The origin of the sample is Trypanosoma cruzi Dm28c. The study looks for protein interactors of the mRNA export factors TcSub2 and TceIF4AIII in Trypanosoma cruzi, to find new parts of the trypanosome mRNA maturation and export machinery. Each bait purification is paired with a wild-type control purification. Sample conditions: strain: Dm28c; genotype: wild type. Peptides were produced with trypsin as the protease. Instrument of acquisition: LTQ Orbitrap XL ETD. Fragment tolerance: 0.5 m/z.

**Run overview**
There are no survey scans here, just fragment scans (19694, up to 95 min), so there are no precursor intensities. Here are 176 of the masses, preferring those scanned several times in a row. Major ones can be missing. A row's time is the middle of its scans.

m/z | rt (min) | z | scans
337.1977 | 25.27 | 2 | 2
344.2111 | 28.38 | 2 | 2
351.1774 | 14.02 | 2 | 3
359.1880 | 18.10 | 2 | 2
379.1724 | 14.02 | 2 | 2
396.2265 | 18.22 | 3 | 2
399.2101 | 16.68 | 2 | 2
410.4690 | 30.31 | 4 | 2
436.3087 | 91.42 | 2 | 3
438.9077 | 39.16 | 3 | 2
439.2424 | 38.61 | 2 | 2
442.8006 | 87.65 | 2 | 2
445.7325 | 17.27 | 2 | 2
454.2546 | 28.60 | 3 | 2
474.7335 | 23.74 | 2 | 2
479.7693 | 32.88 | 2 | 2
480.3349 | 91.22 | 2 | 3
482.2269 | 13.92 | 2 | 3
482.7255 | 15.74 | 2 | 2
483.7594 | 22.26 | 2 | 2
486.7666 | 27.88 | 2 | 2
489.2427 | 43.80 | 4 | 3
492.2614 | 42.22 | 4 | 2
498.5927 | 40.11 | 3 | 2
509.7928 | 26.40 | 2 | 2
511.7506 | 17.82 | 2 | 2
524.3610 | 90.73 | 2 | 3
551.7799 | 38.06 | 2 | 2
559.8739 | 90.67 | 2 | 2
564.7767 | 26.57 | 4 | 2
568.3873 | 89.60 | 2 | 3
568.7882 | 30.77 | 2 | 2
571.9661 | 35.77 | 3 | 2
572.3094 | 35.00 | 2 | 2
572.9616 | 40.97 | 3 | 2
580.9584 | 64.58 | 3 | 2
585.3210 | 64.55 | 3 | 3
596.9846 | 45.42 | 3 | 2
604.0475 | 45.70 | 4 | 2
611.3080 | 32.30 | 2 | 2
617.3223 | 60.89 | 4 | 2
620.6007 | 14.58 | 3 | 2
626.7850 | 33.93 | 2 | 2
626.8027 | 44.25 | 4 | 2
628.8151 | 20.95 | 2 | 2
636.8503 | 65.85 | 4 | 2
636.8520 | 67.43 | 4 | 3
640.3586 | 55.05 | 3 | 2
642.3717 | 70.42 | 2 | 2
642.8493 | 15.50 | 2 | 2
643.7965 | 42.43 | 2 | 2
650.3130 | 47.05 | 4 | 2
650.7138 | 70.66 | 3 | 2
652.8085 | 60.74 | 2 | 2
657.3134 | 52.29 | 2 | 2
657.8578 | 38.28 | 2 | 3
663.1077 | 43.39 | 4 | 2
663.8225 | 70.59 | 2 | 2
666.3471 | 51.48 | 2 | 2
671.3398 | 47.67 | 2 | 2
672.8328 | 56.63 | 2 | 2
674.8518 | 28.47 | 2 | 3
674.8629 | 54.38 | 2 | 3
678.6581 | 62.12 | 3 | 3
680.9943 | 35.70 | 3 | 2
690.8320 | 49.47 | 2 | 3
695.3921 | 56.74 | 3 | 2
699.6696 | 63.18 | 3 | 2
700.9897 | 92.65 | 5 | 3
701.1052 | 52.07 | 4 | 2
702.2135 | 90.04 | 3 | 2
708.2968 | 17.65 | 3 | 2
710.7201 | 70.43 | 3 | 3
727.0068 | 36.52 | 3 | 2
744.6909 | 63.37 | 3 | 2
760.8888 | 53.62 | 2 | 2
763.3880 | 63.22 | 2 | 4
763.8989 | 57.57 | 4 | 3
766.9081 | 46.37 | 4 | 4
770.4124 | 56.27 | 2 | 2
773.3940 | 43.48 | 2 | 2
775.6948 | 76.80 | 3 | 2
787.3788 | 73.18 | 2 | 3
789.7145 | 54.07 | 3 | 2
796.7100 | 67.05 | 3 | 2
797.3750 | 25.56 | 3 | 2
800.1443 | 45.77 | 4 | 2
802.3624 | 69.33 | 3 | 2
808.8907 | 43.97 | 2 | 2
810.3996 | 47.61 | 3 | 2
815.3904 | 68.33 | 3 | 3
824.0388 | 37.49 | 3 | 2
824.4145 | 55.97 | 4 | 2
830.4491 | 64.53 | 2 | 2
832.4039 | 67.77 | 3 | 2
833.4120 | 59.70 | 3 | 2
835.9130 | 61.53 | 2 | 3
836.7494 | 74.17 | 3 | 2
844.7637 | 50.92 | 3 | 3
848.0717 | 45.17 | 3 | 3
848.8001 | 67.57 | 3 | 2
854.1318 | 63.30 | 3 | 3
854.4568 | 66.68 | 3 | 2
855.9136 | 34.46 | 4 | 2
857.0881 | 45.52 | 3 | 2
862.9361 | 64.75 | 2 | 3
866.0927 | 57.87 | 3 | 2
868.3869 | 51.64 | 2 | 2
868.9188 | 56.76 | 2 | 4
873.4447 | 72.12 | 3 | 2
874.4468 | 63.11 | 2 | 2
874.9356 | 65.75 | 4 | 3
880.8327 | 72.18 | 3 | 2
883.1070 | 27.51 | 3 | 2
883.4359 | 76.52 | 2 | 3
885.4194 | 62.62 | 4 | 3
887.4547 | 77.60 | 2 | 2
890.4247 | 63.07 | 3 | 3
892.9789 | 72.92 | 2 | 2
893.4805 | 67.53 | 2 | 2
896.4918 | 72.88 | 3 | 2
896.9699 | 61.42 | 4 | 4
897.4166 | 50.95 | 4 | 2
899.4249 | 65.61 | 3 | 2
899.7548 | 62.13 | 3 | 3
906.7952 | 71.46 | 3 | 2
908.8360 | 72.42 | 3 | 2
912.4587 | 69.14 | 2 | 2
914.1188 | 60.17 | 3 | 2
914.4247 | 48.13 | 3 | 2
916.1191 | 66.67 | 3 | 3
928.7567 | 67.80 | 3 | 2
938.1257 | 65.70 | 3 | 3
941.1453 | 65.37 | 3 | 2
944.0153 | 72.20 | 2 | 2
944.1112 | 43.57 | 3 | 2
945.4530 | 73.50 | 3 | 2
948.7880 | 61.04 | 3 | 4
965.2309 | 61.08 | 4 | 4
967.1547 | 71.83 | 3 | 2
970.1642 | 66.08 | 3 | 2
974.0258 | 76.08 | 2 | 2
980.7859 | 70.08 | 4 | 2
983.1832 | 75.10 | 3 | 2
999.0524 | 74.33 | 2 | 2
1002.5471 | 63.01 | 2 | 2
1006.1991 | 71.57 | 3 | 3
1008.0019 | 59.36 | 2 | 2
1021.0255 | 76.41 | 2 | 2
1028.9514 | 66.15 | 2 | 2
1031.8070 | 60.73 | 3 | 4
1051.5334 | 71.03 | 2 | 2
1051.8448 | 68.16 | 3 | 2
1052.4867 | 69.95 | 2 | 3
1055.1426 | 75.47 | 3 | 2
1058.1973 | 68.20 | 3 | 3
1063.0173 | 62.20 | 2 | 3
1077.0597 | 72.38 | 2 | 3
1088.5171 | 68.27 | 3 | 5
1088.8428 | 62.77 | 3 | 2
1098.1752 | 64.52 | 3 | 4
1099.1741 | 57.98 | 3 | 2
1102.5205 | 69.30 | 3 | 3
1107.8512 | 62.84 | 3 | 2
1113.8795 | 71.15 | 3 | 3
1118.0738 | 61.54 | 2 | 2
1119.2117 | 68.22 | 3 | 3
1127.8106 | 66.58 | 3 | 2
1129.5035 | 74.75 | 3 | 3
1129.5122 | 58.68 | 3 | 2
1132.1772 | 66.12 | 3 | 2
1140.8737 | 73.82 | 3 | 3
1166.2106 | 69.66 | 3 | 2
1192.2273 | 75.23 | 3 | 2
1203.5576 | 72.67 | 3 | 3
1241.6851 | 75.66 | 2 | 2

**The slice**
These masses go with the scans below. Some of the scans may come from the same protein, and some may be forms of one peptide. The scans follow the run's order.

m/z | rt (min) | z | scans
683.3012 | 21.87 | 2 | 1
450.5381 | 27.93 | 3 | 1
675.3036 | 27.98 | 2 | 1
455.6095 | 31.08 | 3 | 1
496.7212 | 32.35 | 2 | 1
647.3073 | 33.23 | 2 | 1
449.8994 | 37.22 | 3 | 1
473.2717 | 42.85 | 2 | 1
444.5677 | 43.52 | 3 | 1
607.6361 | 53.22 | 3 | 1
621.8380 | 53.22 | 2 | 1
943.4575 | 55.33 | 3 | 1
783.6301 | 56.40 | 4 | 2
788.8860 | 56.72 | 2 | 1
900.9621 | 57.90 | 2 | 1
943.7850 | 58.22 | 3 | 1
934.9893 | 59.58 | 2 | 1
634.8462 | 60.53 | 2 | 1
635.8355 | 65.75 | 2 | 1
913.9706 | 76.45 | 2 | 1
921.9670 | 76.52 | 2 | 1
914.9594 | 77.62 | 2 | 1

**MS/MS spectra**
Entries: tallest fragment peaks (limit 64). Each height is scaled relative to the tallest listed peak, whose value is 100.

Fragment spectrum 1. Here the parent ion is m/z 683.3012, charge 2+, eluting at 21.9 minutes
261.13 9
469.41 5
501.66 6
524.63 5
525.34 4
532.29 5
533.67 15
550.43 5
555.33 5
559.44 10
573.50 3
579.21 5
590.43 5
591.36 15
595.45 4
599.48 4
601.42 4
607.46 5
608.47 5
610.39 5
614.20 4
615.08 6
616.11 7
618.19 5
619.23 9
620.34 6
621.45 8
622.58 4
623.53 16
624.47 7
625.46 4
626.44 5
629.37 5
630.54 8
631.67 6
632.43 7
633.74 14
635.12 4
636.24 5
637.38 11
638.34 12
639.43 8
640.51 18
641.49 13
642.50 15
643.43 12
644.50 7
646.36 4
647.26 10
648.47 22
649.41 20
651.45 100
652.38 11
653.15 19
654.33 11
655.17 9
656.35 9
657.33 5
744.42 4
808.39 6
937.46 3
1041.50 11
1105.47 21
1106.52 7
Fragment annotation: {"261.13": "y2", "532.29": "y4", "533.67": "y8(2+)", "591.36": "y9(2+)", "808.39": "y6", "937.46": "y7", "1105.47": "b9", "1106.52": "b9 13C"}
Candidate: ALDEEM(ox)ERDNK - 0.99
Protein: Pyruvate dehydrogenase E1 component subunit beta (TCDM_03948, V5DIT8)

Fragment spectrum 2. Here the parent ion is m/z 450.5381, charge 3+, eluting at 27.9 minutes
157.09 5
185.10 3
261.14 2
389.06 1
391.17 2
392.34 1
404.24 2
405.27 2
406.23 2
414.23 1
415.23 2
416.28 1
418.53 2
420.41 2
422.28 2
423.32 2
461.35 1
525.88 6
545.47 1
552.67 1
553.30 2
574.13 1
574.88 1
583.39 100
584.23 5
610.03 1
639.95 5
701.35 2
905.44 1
Fragment annotation: {"157.09": "a2", "185.10": "b2", "525.88": "y8(2+)", "583.39": "y9(2+)", "639.95": "y10(2+)"}
Candidate: ALDEEMERDNK - 0.99
Protein: Pyruvate dehydrogenase E1 component subunit beta (TCDM_03948, V5DIT8)

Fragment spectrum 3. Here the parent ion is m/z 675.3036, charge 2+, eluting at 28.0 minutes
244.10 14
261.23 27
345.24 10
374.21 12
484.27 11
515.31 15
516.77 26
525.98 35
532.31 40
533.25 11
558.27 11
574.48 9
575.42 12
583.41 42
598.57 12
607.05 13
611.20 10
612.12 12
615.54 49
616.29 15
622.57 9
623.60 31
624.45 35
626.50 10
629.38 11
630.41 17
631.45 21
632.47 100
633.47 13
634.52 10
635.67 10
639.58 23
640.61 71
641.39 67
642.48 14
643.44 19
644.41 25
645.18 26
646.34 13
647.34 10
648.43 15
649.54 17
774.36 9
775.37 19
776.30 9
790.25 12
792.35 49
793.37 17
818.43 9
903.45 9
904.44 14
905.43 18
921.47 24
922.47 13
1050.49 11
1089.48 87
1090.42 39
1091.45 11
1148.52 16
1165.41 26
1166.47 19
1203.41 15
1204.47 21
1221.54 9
Compared with scan 1, this peptide measures about 16.00 Da lighter. The peaks in common include scan 1's y2 and y4. Shifted by that mass, divided by the ion's charge: that scan's b9 to 1089.48, y6 to 792.35, y7 to 921.47, y8(2+) to 525.98, y9(2+) to 583.41.
Fragment annotation: {"261.23": "y2", "515.31": "y4-17", "525.98": "y8(2+)", "532.31": "y4", "533.25": "y4 13C", "558.27": "b5", "583.41": "y9(2+)", "774.36": "y6-18", "775.37": "y6-17", "776.30": "y6-17 13C", "792.35": "y6", "793.37": "y6 13C", "818.43": "b7", "903.45": "y7-18", "904.44": "y7-17", "921.47": "y7", "922.47": "y7 13C", "1050.49": "y8", "1089.48": "b9", "1090.42": "b9 13C", "1148.52": "y9-17", "1165.41": "y9", "1166.47": "y9 13C", "1203.41": "b10"}
Candidate: ALDEEMERDNK - 0.99
Protein: Pyruvate dehydrogenase E1 component subunit beta (TCDM_03948, V5DIT8)

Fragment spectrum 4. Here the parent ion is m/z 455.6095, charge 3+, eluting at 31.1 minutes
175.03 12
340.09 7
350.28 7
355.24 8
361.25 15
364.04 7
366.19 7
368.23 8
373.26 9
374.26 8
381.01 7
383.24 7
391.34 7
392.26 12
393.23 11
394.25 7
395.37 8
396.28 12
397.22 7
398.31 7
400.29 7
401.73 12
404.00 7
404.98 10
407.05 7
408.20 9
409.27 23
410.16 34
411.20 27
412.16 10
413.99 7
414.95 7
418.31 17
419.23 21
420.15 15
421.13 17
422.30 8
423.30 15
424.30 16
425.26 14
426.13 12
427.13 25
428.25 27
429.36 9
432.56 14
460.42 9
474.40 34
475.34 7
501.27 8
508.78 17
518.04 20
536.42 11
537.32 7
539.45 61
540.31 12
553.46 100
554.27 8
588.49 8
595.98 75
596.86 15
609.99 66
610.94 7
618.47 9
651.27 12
Fragment annotation: none made
Candidate: unidentified

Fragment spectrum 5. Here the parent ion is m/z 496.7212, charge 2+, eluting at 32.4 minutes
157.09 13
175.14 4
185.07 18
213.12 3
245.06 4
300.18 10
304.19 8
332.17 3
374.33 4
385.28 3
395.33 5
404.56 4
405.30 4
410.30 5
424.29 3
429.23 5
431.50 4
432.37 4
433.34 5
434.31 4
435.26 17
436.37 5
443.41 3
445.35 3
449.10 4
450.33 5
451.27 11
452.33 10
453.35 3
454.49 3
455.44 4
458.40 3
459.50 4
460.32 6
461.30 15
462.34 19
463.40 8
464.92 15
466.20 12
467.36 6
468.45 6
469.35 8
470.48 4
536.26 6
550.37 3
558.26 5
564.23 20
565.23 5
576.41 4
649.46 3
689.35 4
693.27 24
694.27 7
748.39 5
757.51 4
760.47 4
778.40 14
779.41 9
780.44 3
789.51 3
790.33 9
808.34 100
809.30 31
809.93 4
Relative to scan 3, this peptide measures about 357.16 Da lighter. Shared peaks include that scan's b5. Moved by the same mass: that scan's y4 to 175.14 (y1 here), y6 to 435.26 (y3 here), y7 to 564.23 (y4 here), y8 to 693.27 (y5 here), y9 to 808.34 (y6 here).
Fragment annotation: {"157.09": "y1-18 or a2", "175.14": "y1", "185.07": "b2", "300.18": "b3", "304.19": "y2", "429.23": "b4", "435.26": "y3", "436.37": "y3 13C", "461.30": "y7(2+)", "558.26": "b5", "564.23": "y4", "565.23": "y4 13C", "689.35": "b6", "693.27": "y5", "694.27": "y5 13C", "790.33": "y6-18 or a7", "808.34": "y6", "809.30": "y6 13C"}
Candidate: ALDEEMER - 0.98
Protein: Pyruvate dehydrogenase E1 component subunit beta (TCDM_03948, V5DIT8)

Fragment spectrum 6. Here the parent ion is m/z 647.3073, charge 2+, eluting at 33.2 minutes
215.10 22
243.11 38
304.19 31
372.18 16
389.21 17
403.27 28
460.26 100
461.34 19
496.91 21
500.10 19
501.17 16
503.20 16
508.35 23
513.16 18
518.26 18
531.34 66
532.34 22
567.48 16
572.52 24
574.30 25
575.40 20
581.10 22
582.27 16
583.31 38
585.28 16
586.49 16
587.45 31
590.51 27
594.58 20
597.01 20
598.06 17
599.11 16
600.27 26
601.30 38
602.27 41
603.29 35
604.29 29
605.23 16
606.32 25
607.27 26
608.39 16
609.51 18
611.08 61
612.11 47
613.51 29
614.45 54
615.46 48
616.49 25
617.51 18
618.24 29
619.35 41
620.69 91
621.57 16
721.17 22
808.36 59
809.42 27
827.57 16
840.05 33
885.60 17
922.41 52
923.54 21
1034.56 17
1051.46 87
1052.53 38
Fragment annotation: {"215.10": "a2", "243.11": "b2", "304.19": "y2", "372.18": "b3", "403.27": "y3", "460.26": "y4", "461.34": "y4 13C", "531.34": "y5", "532.34": "y5 13C", "808.36": "y7", "809.42": "y7 13C", "922.41": "y8", "923.54": "y8 13C", "1051.46": "y9", "1052.53": "y9 13C"}
Candidate: LEENYNAGVER - 0.98
Protein: Uncharacterized protein (TCDM_14224, V5D8H0)

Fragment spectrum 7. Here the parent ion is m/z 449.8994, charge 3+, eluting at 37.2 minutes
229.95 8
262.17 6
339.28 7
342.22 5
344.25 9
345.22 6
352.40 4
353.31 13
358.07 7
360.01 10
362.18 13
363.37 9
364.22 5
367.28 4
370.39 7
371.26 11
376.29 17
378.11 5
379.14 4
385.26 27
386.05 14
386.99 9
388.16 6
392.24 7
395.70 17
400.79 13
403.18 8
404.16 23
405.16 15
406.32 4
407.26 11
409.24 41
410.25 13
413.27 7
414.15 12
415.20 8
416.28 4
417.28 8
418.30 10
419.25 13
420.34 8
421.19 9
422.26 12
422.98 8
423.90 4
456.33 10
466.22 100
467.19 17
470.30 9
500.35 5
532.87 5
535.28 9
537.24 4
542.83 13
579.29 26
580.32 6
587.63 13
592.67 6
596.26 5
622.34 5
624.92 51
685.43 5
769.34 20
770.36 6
Fragment annotation: {"262.17": "y2", "376.29": "b7-18(2+)", "385.26": "b7(2+)", "404.16": "b4-18", "407.26": "y7(2+)", "409.24": "y3", "410.25": "y3 13C", "422.26": "b4", "466.22": "y4", "467.19": "y4 13C", "470.30": "b9(2+)", "535.28": "b5", "579.29": "y5", "580.32": "y5 13C", "596.26": "y10(2+)", "622.34": "b6", "624.92": "y11(2+)", "769.34": "b7", "770.36": "b7 13C"}
Candidate: VGQHISM(ox)IGFSR - 0.99
Protein: Pyruvate dehydrogenase E1 component subunit beta (TCDM_03948, V5DIT8)

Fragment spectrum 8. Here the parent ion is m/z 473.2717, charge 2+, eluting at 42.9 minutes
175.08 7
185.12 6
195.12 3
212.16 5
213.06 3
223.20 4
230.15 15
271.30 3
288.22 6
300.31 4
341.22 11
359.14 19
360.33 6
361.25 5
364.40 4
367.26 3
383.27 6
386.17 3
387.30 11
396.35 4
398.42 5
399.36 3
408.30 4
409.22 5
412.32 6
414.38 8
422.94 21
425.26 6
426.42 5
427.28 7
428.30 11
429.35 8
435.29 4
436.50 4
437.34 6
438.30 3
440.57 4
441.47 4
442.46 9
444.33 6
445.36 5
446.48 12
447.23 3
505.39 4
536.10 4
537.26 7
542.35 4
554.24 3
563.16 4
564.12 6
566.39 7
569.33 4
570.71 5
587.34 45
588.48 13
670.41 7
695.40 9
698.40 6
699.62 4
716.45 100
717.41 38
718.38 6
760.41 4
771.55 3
Fragment annotation: none made
Candidate: none found

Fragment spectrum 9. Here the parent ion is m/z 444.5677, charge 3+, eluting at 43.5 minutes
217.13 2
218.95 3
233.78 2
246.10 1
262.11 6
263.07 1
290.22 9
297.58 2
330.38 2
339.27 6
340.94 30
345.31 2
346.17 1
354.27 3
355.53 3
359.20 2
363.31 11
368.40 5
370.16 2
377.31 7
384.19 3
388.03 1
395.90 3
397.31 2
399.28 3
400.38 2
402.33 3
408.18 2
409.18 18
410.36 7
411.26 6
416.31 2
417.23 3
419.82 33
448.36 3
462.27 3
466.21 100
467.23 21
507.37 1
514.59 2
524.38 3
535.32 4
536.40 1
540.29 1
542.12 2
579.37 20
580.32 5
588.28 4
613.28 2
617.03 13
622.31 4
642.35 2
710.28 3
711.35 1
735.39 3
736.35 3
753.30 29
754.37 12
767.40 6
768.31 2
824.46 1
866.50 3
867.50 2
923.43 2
Compared with scan 7, the neutral mass is about 16.00 Da lighter. Shared peaks include that scan's b5, b6, y2, y3 and y4. Shifted by that mass, divided by the ion's charge: scan 7's b7 to 753.30, b7(2+) to 377.31, b9(2+) to 462.27, y7(2+) to 399.28, y10(2+) to 588.28.
Fragment annotation: {"262.11": "y2", "290.22": "y5(2+)", "377.31": "b7(2+)", "399.28": "y7(2+)", "409.18": "y3", "410.36": "y3 13C", "462.27": "b9(2+)", "466.21": "y4", "467.23": "y4 13C", "524.38": "y9(2+)", "535.32": "b5", "536.40": "b5 13C", "579.37": "y5 or b11(2+)", "588.28": "y10(2+)", "617.03": "y11(2+)", "622.31": "b6", "710.28": "y6", "711.35": "y6 13C", "753.30": "b7", "754.37": "b7 13C", "866.50": "b8", "867.50": "b8 13C", "923.43": "b9"}
Candidate: VGQHISMIGFSR - 0.99
Protein: Pyruvate dehydrogenase E1 component subunit beta (TCDM_03948, V5DIT8)

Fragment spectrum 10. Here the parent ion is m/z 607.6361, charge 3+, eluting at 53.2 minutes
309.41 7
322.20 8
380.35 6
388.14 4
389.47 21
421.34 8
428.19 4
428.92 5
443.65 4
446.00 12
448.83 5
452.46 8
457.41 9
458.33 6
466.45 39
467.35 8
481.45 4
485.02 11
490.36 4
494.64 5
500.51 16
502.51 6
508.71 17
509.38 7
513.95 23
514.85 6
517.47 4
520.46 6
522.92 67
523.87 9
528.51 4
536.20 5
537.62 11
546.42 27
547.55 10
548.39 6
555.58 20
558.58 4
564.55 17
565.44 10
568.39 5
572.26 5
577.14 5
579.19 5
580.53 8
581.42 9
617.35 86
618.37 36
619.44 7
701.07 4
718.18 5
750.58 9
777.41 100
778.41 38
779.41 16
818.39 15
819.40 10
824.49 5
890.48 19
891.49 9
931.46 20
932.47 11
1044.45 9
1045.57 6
Fragment annotation: {"322.20": "y2", "389.47": "y6(2+)", "421.34": "y3", "446.00": "y7(2+)", "457.41": "b9-18(2+)", "466.45": "b9(2+)", "513.95": "b10-18(2+)", "520.46": "y4", "522.92": "b10(2+)", "617.35": "y5", "618.37": "y5 13C", "701.07": "b13(2+)", "750.58": "b14(2+)", "777.41": "y6", "778.41": "y6 13C", "818.39": "b8", "819.40": "b8 13C", "890.48": "y7", "891.49": "y7 13C", "931.46": "b9", "932.47": "b9 13C", "1044.45": "b10", "1045.57": "b10 13C"}
Candidate: GHYMSGGQLLC(cam)PVVFR - 0.90
Protein: Pyruvate dehydrogenase E1 component subunit beta (TCDM_03948, V5DIT8)

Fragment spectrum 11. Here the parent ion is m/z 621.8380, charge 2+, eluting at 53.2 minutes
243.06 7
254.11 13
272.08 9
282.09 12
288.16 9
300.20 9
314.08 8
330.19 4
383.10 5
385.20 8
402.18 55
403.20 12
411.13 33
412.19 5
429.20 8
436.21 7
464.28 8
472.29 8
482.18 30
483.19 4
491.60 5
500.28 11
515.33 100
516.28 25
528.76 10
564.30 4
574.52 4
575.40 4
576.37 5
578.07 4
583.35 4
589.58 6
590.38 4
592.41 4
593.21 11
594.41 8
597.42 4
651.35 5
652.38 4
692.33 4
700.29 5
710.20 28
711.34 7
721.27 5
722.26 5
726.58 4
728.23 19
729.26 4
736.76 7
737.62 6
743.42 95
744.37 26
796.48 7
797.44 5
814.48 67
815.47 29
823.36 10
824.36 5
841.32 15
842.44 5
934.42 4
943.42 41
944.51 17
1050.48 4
Fragment annotation: {"272.08": "a3", "282.09": "b3-18", "288.16": "y2", "300.20": "b3", "385.20": "y3-17", "402.18": "y3", "403.20": "y3 13C", "411.13": "b4-18", "412.19": "b4-18 13C", "429.20": "b4", "482.18": "b5-18", "483.19": "b5-18 13C", "500.28": "b5", "515.33": "y4", "516.28": "y4 13C", "528.76": "y9(2+)", "597.42": "y5-17", "700.29": "a7", "710.20": "b7-18", "711.34": "b7-18 13C", "728.23": "b7", "729.26": "b7 13C", "743.42": "y6", "744.37": "y6 13C", "796.48": "y7-18", "814.48": "y7", "815.47": "y7 13C", "823.36": "b8-18", "824.36": "b8-18 13C", "841.32": "b8", "842.44": "b8 13C", "943.42": "y8", "944.51": "y8 13C", "1050.48": "b10-18"}
Candidate: EGIEAEVINLR - 0.99
Protein: Pyruvate dehydrogenase E1 component subunit beta (TCDM_03948, V5DIT8)

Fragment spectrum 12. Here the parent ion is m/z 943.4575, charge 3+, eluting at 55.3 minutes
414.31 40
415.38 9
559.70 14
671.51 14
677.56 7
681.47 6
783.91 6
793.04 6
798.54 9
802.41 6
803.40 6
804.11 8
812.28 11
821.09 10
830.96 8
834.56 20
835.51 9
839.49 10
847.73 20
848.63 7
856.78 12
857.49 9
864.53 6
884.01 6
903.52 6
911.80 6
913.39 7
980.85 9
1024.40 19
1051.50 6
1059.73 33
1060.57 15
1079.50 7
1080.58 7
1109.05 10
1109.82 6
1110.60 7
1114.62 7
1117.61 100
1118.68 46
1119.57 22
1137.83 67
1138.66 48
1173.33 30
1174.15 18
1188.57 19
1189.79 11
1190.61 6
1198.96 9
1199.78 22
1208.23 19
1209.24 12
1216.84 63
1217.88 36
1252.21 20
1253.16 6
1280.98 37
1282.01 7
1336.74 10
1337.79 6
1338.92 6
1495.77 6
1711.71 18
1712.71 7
Fragment annotation: {"414.31": "y4", "415.38": "y4 13C", "559.70": "b13(2+) or y10(2+)", "671.51": "y7", "821.09": "b17(2+)", "834.56": "y8", "835.51": "y8 13C", "856.78": "b18(2+)", "1024.40": "y18(2+)", "1059.73": "y19(2+)", "1079.50": "b21(2+)", "1109.05": "y20(2+)", "1117.61": "y10", "1118.68": "y10 13C", "1137.83": "y21(2+)", "1173.33": "y22(2+)", "1188.57": "y11", "1208.23": "b24(2+)", "1216.84": "y23(2+)", "1252.21": "y24(2+)", "1280.98": "y25(2+)", "1495.77": "y13", "1711.71": "b18", "1712.71": "b18 13C"}
Candidate: GPNGASAGVAAQHSQC(cam)FAPWYASVPGLK - 0.99
Protein: Pyruvate dehydrogenase E1 component subunit beta (TCDM_03948, V5DIT8)

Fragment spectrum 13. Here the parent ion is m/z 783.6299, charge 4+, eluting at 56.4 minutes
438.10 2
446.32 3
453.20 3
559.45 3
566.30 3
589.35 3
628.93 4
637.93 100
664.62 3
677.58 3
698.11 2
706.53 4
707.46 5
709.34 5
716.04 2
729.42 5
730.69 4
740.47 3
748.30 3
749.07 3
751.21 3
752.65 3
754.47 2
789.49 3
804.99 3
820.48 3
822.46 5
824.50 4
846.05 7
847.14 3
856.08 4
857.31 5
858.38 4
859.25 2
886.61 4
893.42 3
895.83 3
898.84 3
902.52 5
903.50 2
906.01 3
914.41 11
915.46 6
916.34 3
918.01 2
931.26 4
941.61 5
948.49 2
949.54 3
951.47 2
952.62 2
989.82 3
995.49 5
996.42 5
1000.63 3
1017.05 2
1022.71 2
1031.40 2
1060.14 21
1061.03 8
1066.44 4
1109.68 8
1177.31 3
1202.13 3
Fragment annotation: {"566.30": "y5", "637.93": "y17-18(3+)", "729.42": "y6", "857.31": "y7", "858.38": "y7 13C", "914.41": "y8", "915.46": "y8 13C", "1060.14": "b18(2+)"}
Candidate: ALDEEMERDNKVFILGEEVGQYQGAYK - 0.99
Protein: Pyruvate dehydrogenase E1 component subunit beta (TCDM_03948, V5DIT8)

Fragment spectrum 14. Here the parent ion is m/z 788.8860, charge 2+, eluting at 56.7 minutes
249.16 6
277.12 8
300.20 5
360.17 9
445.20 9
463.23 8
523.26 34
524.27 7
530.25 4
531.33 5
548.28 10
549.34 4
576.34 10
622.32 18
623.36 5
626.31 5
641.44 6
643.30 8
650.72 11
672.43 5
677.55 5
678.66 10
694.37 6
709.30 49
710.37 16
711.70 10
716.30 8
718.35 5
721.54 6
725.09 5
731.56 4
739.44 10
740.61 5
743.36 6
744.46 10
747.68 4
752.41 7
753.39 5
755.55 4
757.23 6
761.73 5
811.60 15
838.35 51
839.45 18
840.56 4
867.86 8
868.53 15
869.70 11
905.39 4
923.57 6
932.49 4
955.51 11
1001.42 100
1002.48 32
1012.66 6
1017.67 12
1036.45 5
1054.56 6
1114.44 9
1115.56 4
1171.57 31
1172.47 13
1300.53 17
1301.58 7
Fragment annotation: {"249.16": "a2", "277.12": "b2", "360.17": "y3", "445.20": "b4-18", "463.23": "b4", "523.26": "y4", "524.27": "y4 13C", "548.28": "a5", "576.34": "b5", "622.32": "y5", "623.36": "y5 13C", "650.72": "y11(2+)", "709.30": "y6", "710.37": "y6 13C", "739.44": "b6", "740.61": "b6 13C", "838.35": "y7", "839.45": "y7 13C", "868.53": "b7", "869.70": "b7 13C", "955.51": "b8", "1001.42": "y8", "1002.48": "y8 13C", "1036.45": "b9-18", "1054.56": "b9", "1114.44": "y9", "1115.56": "y9 13C", "1171.57": "y10", "1172.47": "y10 13C", "1300.53": "y11", "1301.58": "y11 13C"}
Candidate: YLEGLYESVYNAR - 0.99
Protein: Retrotransposon hot spot (RHS) protein (TCDM_09676, V5BE07)

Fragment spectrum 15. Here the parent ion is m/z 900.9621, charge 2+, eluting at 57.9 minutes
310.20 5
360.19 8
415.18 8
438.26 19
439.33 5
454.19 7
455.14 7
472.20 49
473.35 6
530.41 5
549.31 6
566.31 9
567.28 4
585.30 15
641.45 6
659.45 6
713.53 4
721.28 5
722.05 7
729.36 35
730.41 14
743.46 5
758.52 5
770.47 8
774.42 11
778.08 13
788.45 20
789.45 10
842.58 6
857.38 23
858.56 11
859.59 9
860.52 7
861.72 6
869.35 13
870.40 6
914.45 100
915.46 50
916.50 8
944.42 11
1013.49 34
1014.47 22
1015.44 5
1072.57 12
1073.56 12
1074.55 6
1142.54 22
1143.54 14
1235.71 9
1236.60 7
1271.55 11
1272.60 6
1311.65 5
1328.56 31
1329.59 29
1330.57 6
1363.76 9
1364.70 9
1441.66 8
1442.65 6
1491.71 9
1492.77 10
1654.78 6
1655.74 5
Compared with scan 13, this peptide measures about 1330.58 Da lighter. Recurring here: scan 13's y5, y6, y7 and y8.
Fragment annotation: {"310.20": "y2", "360.19": "b3", "438.26": "y4", "439.33": "y4 13C", "455.14": "b4-18", "473.35": "b4", "530.41": "b5", "549.31": "y5-17", "566.31": "y5", "567.28": "y5 13C", "641.45": "b6-18", "659.45": "b6", "721.28": "y13(2+)", "729.36": "y6", "730.41": "y6 13C", "770.47": "b7-18", "778.08": "y14(2+)", "788.45": "b7", "789.45": "b7 13C", "842.58": "y15-18(2+)", "857.38": "y7", "858.56": "y7 13C", "914.45": "y8", "915.46": "y8 13C", "944.42": "b9", "1013.49": "y9", "1014.47": "y9 13C", "1072.57": "b10", "1142.54": "y10", "1143.54": "y10 13C", "1235.71": "b11", "1236.60": "b11 13C", "1271.55": "y11", "1272.60": "y11 13C", "1311.65": "y12-17", "1328.56": "y12", "1329.59": "y12 13C", "1363.76": "b12", "1364.70": "b12 13C", "1441.66": "y13", "1442.65": "y13 13C", "1491.71": "b14", "1492.77": "b14 13C", "1654.78": "b15", "1655.74": "b15 13C"}
Candidate: VFILGEEVGQYQGAYK - 0.99
Protein: Pyruvate dehydrogenase E1 component subunit beta (TCDM_03948, V5DIT8)

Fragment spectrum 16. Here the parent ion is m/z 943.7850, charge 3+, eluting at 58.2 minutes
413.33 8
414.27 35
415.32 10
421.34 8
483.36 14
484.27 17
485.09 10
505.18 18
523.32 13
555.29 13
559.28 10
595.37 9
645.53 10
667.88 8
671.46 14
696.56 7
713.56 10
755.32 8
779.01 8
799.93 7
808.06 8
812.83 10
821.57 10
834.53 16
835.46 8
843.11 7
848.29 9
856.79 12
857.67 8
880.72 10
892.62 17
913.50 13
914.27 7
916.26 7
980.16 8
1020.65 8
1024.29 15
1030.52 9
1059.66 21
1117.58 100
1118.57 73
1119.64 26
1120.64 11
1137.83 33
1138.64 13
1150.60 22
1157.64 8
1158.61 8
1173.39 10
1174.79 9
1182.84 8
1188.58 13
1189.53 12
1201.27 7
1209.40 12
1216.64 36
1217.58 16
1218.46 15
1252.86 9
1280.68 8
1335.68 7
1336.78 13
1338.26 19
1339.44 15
Relative to scan 12, this peptide measures about 0.98 Da heavier. Recurring here: scan 12's y8, y10, y18(2+), y19(2+), y21(2+), y22(2+), y23(2+) and y25(2+).
Fragment annotation: {"414.27": "y4", "415.32": "y4 13C", "559.28": "y10(2+)", "667.88": "b15(2+)", "671.46": "y7", "755.32": "a10", "821.57": "b17(2+)", "834.53": "y8", "835.46": "y8 13C", "856.79": "b18(2+)", "892.62": "y26(3+)", "1020.65": "y9", "1024.29": "y18(2+)", "1059.66": "y19(2+)", "1117.58": "y10", "1118.57": "y10 13C", "1137.83": "y21(2+)", "1173.39": "y22(2+)", "1188.58": "y11 or b14-18", "1216.64": "y23(2+)", "1280.68": "y25(2+)", "1335.68": "y12", "1338.26": "y26(2+)"}
Candidate: GPN(deam)GASAGVAAQHSQC(cam)FAPWYASVPGLK - 0.80; GPNGASAGVAAQ(deam)HSQC(cam)FAPWYASVPGLK - 0.15
These differ only in where the modification sits.
Protein: Pyruvate dehydrogenase E1 component subunit beta (TCDM_03948, V5DIT8)

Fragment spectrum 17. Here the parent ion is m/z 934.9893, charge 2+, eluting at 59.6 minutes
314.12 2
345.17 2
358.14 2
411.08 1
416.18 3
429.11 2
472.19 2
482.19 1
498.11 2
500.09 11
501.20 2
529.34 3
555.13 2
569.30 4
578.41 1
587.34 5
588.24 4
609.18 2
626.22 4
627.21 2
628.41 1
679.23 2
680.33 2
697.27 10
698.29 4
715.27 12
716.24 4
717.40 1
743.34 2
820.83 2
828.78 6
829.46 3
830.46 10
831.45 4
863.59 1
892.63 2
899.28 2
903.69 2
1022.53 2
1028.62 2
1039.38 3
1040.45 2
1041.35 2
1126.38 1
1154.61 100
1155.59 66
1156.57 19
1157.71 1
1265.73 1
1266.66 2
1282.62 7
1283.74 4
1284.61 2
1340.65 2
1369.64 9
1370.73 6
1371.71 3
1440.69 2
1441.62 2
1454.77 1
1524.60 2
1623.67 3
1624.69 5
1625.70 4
Fragment annotation: {"345.17": "y3", "358.14": "b3", "416.18": "y4", "429.11": "b4", "472.19": "a5", "482.19": "b5-18", "500.09": "b5", "501.20": "b5 13C", "587.34": "b6", "697.27": "b7-18", "715.27": "b7", "716.24": "b7 13C", "743.34": "y7", "830.46": "y8", "831.45": "y8 13C", "1039.38": "b10", "1154.61": "y11", "1155.59": "y11 13C", "1282.62": "y12", "1283.74": "y12 13C", "1369.64": "y13", "1370.73": "y13 13C"}
Candidate: DLEAASQPQVSDVLAVAR - 0.99
Protein: Pyruvate dehydrogenase E1 component subunit beta (TCDM_03948, V5DIT8)

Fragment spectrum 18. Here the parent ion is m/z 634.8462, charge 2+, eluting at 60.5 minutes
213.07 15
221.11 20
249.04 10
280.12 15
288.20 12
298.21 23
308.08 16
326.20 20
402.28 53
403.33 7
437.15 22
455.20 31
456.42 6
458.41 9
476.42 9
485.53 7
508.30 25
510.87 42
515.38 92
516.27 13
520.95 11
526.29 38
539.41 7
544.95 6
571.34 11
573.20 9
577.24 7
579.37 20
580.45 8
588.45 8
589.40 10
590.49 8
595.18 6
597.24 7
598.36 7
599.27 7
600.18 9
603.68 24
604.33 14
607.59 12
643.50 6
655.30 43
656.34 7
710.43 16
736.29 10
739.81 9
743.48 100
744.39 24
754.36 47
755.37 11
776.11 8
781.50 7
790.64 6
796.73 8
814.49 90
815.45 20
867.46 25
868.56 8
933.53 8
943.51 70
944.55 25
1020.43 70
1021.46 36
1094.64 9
Relative to scan 11, this peptide measures about 26.02 Da heavier. Recurring here: that scan's y2, y3, y4, y6, y7 and y8. Shifted by that mass: scan 11's b3 to 326.20, b4 to 455.20, b5 to 526.29, b7 to 754.36, b8 to 867.46.
Fragment annotation: {"213.07": "b2", "288.20": "y2", "298.21": "a3", "308.08": "b3-18", "326.20": "b3", "402.28": "y3", "403.33": "y3 13C", "437.15": "b4-18", "455.20": "b4", "508.30": "b5-18", "515.38": "y4", "516.27": "y4 13C", "526.29": "b5", "655.30": "b6", "656.34": "b6 13C", "736.29": "b7-18", "743.48": "y6", "744.39": "y6 13C", "754.36": "b7", "755.37": "b7 13C", "814.49": "y7", "815.45": "y7 13C", "867.46": "b8", "868.56": "b8 13C", "943.51": "y8", "944.55": "y8 13C", "1094.64": "b10"}
Candidate: (+26)-EGIEAEVINLR - 0.90
Protein: Pyruvate dehydrogenase E1 component subunit beta (TCDM_03948, V5DIT8)

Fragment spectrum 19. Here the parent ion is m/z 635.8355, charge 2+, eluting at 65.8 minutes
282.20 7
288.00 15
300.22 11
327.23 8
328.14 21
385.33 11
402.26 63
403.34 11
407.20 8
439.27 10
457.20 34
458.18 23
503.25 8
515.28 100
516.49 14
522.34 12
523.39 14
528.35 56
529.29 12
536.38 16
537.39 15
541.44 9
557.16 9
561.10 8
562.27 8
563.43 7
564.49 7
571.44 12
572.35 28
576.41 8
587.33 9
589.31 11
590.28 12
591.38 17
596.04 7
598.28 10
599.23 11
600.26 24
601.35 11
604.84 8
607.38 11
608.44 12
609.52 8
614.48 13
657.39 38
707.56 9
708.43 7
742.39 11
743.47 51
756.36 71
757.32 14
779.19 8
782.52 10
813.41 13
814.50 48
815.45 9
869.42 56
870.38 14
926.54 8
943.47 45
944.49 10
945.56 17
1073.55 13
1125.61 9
Compared with scan 11, this peptide measures about 28.00 Da heavier. Shared peaks include that scan's y3, y4, y6, y7 and y8. Shifted by that mass: scan 11's b3 to 328.14, b4 to 457.20, b5 to 528.35, b7 to 756.36, b8 to 869.42.
Fragment annotation: {"300.22": "a3", "328.14": "b3", "402.26": "y3", "403.34": "y3 13C", "439.27": "b4-18", "457.20": "b4", "515.28": "y4", "528.35": "b5", "529.29": "b5 13C", "614.48": "y5", "657.39": "b6", "743.47": "y6", "756.36": "b7", "757.32": "b7 13C", "814.50": "y7", "815.45": "y7 13C", "869.42": "b8", "870.38": "b8 13C", "926.54": "y8-17", "943.47": "y8", "944.49": "y8 13C"}
Candidate: (fo)-EGIEAEVINLR - 0.90
Protein: Pyruvate dehydrogenase E1 component subunit beta (TCDM_03948, V5DIT8)

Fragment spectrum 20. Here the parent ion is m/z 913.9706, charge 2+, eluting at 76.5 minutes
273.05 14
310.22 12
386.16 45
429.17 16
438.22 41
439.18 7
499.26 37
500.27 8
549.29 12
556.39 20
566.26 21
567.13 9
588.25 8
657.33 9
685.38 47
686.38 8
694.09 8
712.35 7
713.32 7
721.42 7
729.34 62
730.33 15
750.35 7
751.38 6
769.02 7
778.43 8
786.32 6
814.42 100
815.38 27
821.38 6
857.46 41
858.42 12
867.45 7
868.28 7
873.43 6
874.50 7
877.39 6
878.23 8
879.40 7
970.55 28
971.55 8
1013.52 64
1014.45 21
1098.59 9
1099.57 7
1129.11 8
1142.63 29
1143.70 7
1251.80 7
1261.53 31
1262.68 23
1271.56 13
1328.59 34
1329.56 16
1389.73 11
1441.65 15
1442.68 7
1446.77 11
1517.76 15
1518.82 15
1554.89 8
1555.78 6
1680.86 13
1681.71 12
Compared with scan 15, this peptide measures about 26.02 Da heavier. The peaks in common include that scan's y6, y7, y9, y10, y11, y12, y13 and y13(2+). Shifted by that mass: scan 15's b3 to 386.16, b4 to 499.26, b5 to 556.39, b6 to 685.38, b7 to 814.42.
Fragment annotation: {"273.05": "b2", "310.22": "y2", "386.16": "b3", "438.22": "y4", "439.18": "y4 13C", "499.26": "b4", "500.27": "b4 13C", "549.29": "y5-17", "556.39": "b5", "566.26": "y5", "567.13": "y5 13C", "657.33": "a6", "685.38": "b6", "686.38": "b6 13C", "721.42": "y13(2+)", "729.34": "y6", "730.33": "y6 13C", "769.02": "y14-18(2+)", "786.32": "a7", "814.42": "b7", "815.38": "b7 13C", "857.46": "y7", "858.42": "y7 13C", "970.55": "b9", "971.55": "b9 13C", "1013.52": "y9", "1014.45": "y9 13C", "1098.59": "b10", "1099.57": "b10 13C", "1142.63": "y10", "1143.70": "y10 13C", "1261.53": "b11", "1262.68": "b11 13C", "1271.56": "y11", "1328.59": "y12", "1329.56": "y12 13C", "1389.73": "b12", "1441.65": "y13", "1442.68": "y13 13C", "1446.77": "b13", "1517.76": "b14", "1518.82": "b14 13C", "1554.89": "y14", "1555.78": "y14 13C", "1680.86": "b15", "1681.71": "b15 13C"}
Candidate: (+26)-VFILGEEVGQYQGAYK - 0.90
Protein: Pyruvate dehydrogenase E1 component subunit beta (TCDM_03948, V5DIT8)

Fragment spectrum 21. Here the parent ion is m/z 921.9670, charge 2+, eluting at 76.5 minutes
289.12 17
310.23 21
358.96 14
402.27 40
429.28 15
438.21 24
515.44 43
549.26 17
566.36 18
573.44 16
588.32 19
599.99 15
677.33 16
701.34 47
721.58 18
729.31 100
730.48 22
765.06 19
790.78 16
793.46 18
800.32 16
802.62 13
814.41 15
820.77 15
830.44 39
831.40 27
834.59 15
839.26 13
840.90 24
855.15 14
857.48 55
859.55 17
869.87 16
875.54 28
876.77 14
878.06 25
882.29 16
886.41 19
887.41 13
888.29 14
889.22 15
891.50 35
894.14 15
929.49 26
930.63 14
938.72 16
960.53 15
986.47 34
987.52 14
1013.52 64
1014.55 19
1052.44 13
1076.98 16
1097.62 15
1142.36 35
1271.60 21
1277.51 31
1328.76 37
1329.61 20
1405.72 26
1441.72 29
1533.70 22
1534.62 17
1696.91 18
Compared with scan 15, the neutral mass is about 42.01 Da heavier. Shared peaks include that scan's y6, y7, y9, y10, y11, y12, y13 and y13(2+). Shifted by that mass: scan 15's b3 to 402.27, b4 to 515.44, b6 to 701.34, b7 to 830.44, b9 to 986.47.
Fragment annotation: {"289.12": "b2", "310.23": "y2", "402.27": "b3", "438.21": "y4", "515.44": "b4", "549.26": "y5-17", "566.36": "y5", "701.34": "b6", "721.58": "y13(2+)", "729.31": "y6", "730.48": "y6 13C", "830.44": "b7", "857.48": "y7", "929.49": "b8", "930.63": "b8 13C", "986.47": "b9", "987.52": "b9 13C", "1013.52": "y9", "1014.55": "y9 13C", "1097.62": "b10-17", "1142.36": "y10", "1271.60": "y11", "1277.51": "b11", "1328.76": "y12", "1329.61": "y12 13C", "1405.72": "b12", "1441.72": "y13", "1533.70": "b14", "1534.62": "b14 13C", "1696.91": "b15"}
Candidate: (ac)-VFILGEEVGQYQGAYK - 0.90
Protein: Pyruvate dehydrogenase E1 component subunit beta (TCDM_03948, V5DIT8)

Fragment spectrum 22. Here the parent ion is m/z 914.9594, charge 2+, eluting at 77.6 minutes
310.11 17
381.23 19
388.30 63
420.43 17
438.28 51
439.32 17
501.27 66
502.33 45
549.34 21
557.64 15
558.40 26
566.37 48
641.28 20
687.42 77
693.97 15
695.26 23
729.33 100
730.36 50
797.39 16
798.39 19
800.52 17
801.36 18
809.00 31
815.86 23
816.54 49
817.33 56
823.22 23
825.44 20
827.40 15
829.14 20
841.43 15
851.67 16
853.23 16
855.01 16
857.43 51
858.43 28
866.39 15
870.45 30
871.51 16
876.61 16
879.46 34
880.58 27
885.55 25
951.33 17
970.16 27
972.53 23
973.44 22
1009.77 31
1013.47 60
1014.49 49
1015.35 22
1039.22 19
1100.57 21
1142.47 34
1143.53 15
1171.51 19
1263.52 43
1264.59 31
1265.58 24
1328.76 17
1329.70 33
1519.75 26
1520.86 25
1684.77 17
Compared with scan 15, this peptide measures about 27.99 Da heavier. The peaks in common include that scan's y2, y4, y5, y6, y7, y9, y10 and y12. Moved by the same mass: that scan's b3 to 388.30, b4 to 501.27, b5 to 558.40, b6 to 687.42, b7 to 816.54.
Fragment annotation: {"310.11": "y2", "381.23": "y3", "388.30": "b3", "438.28": "y4", "439.32": "y4 13C", "501.27": "b4", "549.34": "y5-17", "558.40": "b5", "566.37": "y5", "687.42": "b6", "729.33": "y6", "730.36": "y6 13C", "798.39": "b7-18", "816.54": "b7", "851.67": "y15(2+)", "857.43": "y7", "858.43": "y7 13C", "972.53": "b9", "1013.47": "y9", "1100.57": "b10", "1142.47": "y10", "1143.53": "y10 13C", "1263.52": "b11", "1264.59": "b11 13C", "1328.76": "y12", "1519.75": "b14", "1520.86": "b14 13C", "1684.77": "y15-17"}
Candidate: (fo)-VFILGEEVGQYQGAYK - 0.90
Protein: Pyruvate dehydrogenase E1 component subunit beta (TCDM_03948, V5DIT8)

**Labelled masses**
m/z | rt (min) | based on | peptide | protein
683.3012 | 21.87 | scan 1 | ALDEEM(ox)ERDNK | Pyruvate dehydrogenase E1 component subunit beta (V5DIT8)
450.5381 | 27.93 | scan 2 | ALDEEMERDNK | Pyruvate dehydrogenase E1 component subunit beta (V5DIT8)
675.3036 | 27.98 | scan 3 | ALDEEMERDNK | Pyruvate dehydrogenase E1 component subunit beta (V5DIT8)
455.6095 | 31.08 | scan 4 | unknown | -
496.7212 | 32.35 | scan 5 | ALDEEMER | Pyruvate dehydrogenase E1 component subunit beta (V5DIT8)
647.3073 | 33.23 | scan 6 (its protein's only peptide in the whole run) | LEENYNAGVER | Uncharacterized protein (V5D8H0) (rests on one peptide)
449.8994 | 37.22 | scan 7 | VGQHISM(ox)IGFSR | Pyruvate dehydrogenase E1 component subunit beta (V5DIT8)
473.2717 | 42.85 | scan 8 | unknown | -
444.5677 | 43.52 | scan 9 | VGQHISMIGFSR | Pyruvate dehydrogenase E1 component subunit beta (V5DIT8)
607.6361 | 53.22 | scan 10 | GHYMSGGQLLC(cam)PVVFR | Pyruvate dehydrogenase E1 component subunit beta (V5DIT8)
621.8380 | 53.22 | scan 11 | EGIEAEVINLR | Pyruvate dehydrogenase E1 component subunit beta (V5DIT8)
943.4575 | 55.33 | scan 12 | GPNGASAGVAAQHSQC(cam)FAPWYASVPGLK | Pyruvate dehydrogenase E1 component subunit beta (V5DIT8)
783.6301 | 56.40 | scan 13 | ALDEEMERDNKVFILGEEVGQYQGAYK | Pyruvate dehydrogenase E1 component subunit beta (V5DIT8)
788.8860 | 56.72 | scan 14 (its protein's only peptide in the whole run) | YLEGLYESVYNAR | Retrotransposon hot spot (RHS) protein (V5BE07) (rests on one peptide)
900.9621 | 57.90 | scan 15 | VFILGEEVGQYQGAYK | Pyruvate dehydrogenase E1 component subunit beta (V5DIT8)
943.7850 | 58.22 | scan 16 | GPN(deam)GASAGVAAQHSQC(cam)FAPWYASVPGLK (site uncertain) | Pyruvate dehydrogenase E1 component subunit beta (V5DIT8)
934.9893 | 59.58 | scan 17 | DLEAASQPQVSDVLAVAR | Pyruvate dehydrogenase E1 component subunit beta (V5DIT8)
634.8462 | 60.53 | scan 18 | (+26)-EGIEAEVINLR | Pyruvate dehydrogenase E1 component subunit beta (V5DIT8)
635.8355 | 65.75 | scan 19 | (fo)-EGIEAEVINLR | Pyruvate dehydrogenase E1 component subunit beta (V5DIT8)
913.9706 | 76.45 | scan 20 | (+26)-VFILGEEVGQYQGAYK | Pyruvate dehydrogenase E1 component subunit beta (V5DIT8)
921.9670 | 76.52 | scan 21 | (ac)-VFILGEEVGQYQGAYK | Pyruvate dehydrogenase E1 component subunit beta (V5DIT8)
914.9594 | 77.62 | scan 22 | (fo)-VFILGEEVGQYQGAYK | Pyruvate dehydrogenase E1 component subunit beta (V5DIT8)

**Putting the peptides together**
- Scans 1, 2, 3, 5, 7, 9, 10, 11, 12, 13, 15, 16, 17, 18, 19, 20, 21 and 22: 9 peptides of Pyruvate dehydrogenase E1 component subunit beta (TCDM_03948, V5DIT8). These scans cover residues 31-57, 119-162, 222-233, 248-258 and 326-343 of its 347 residues.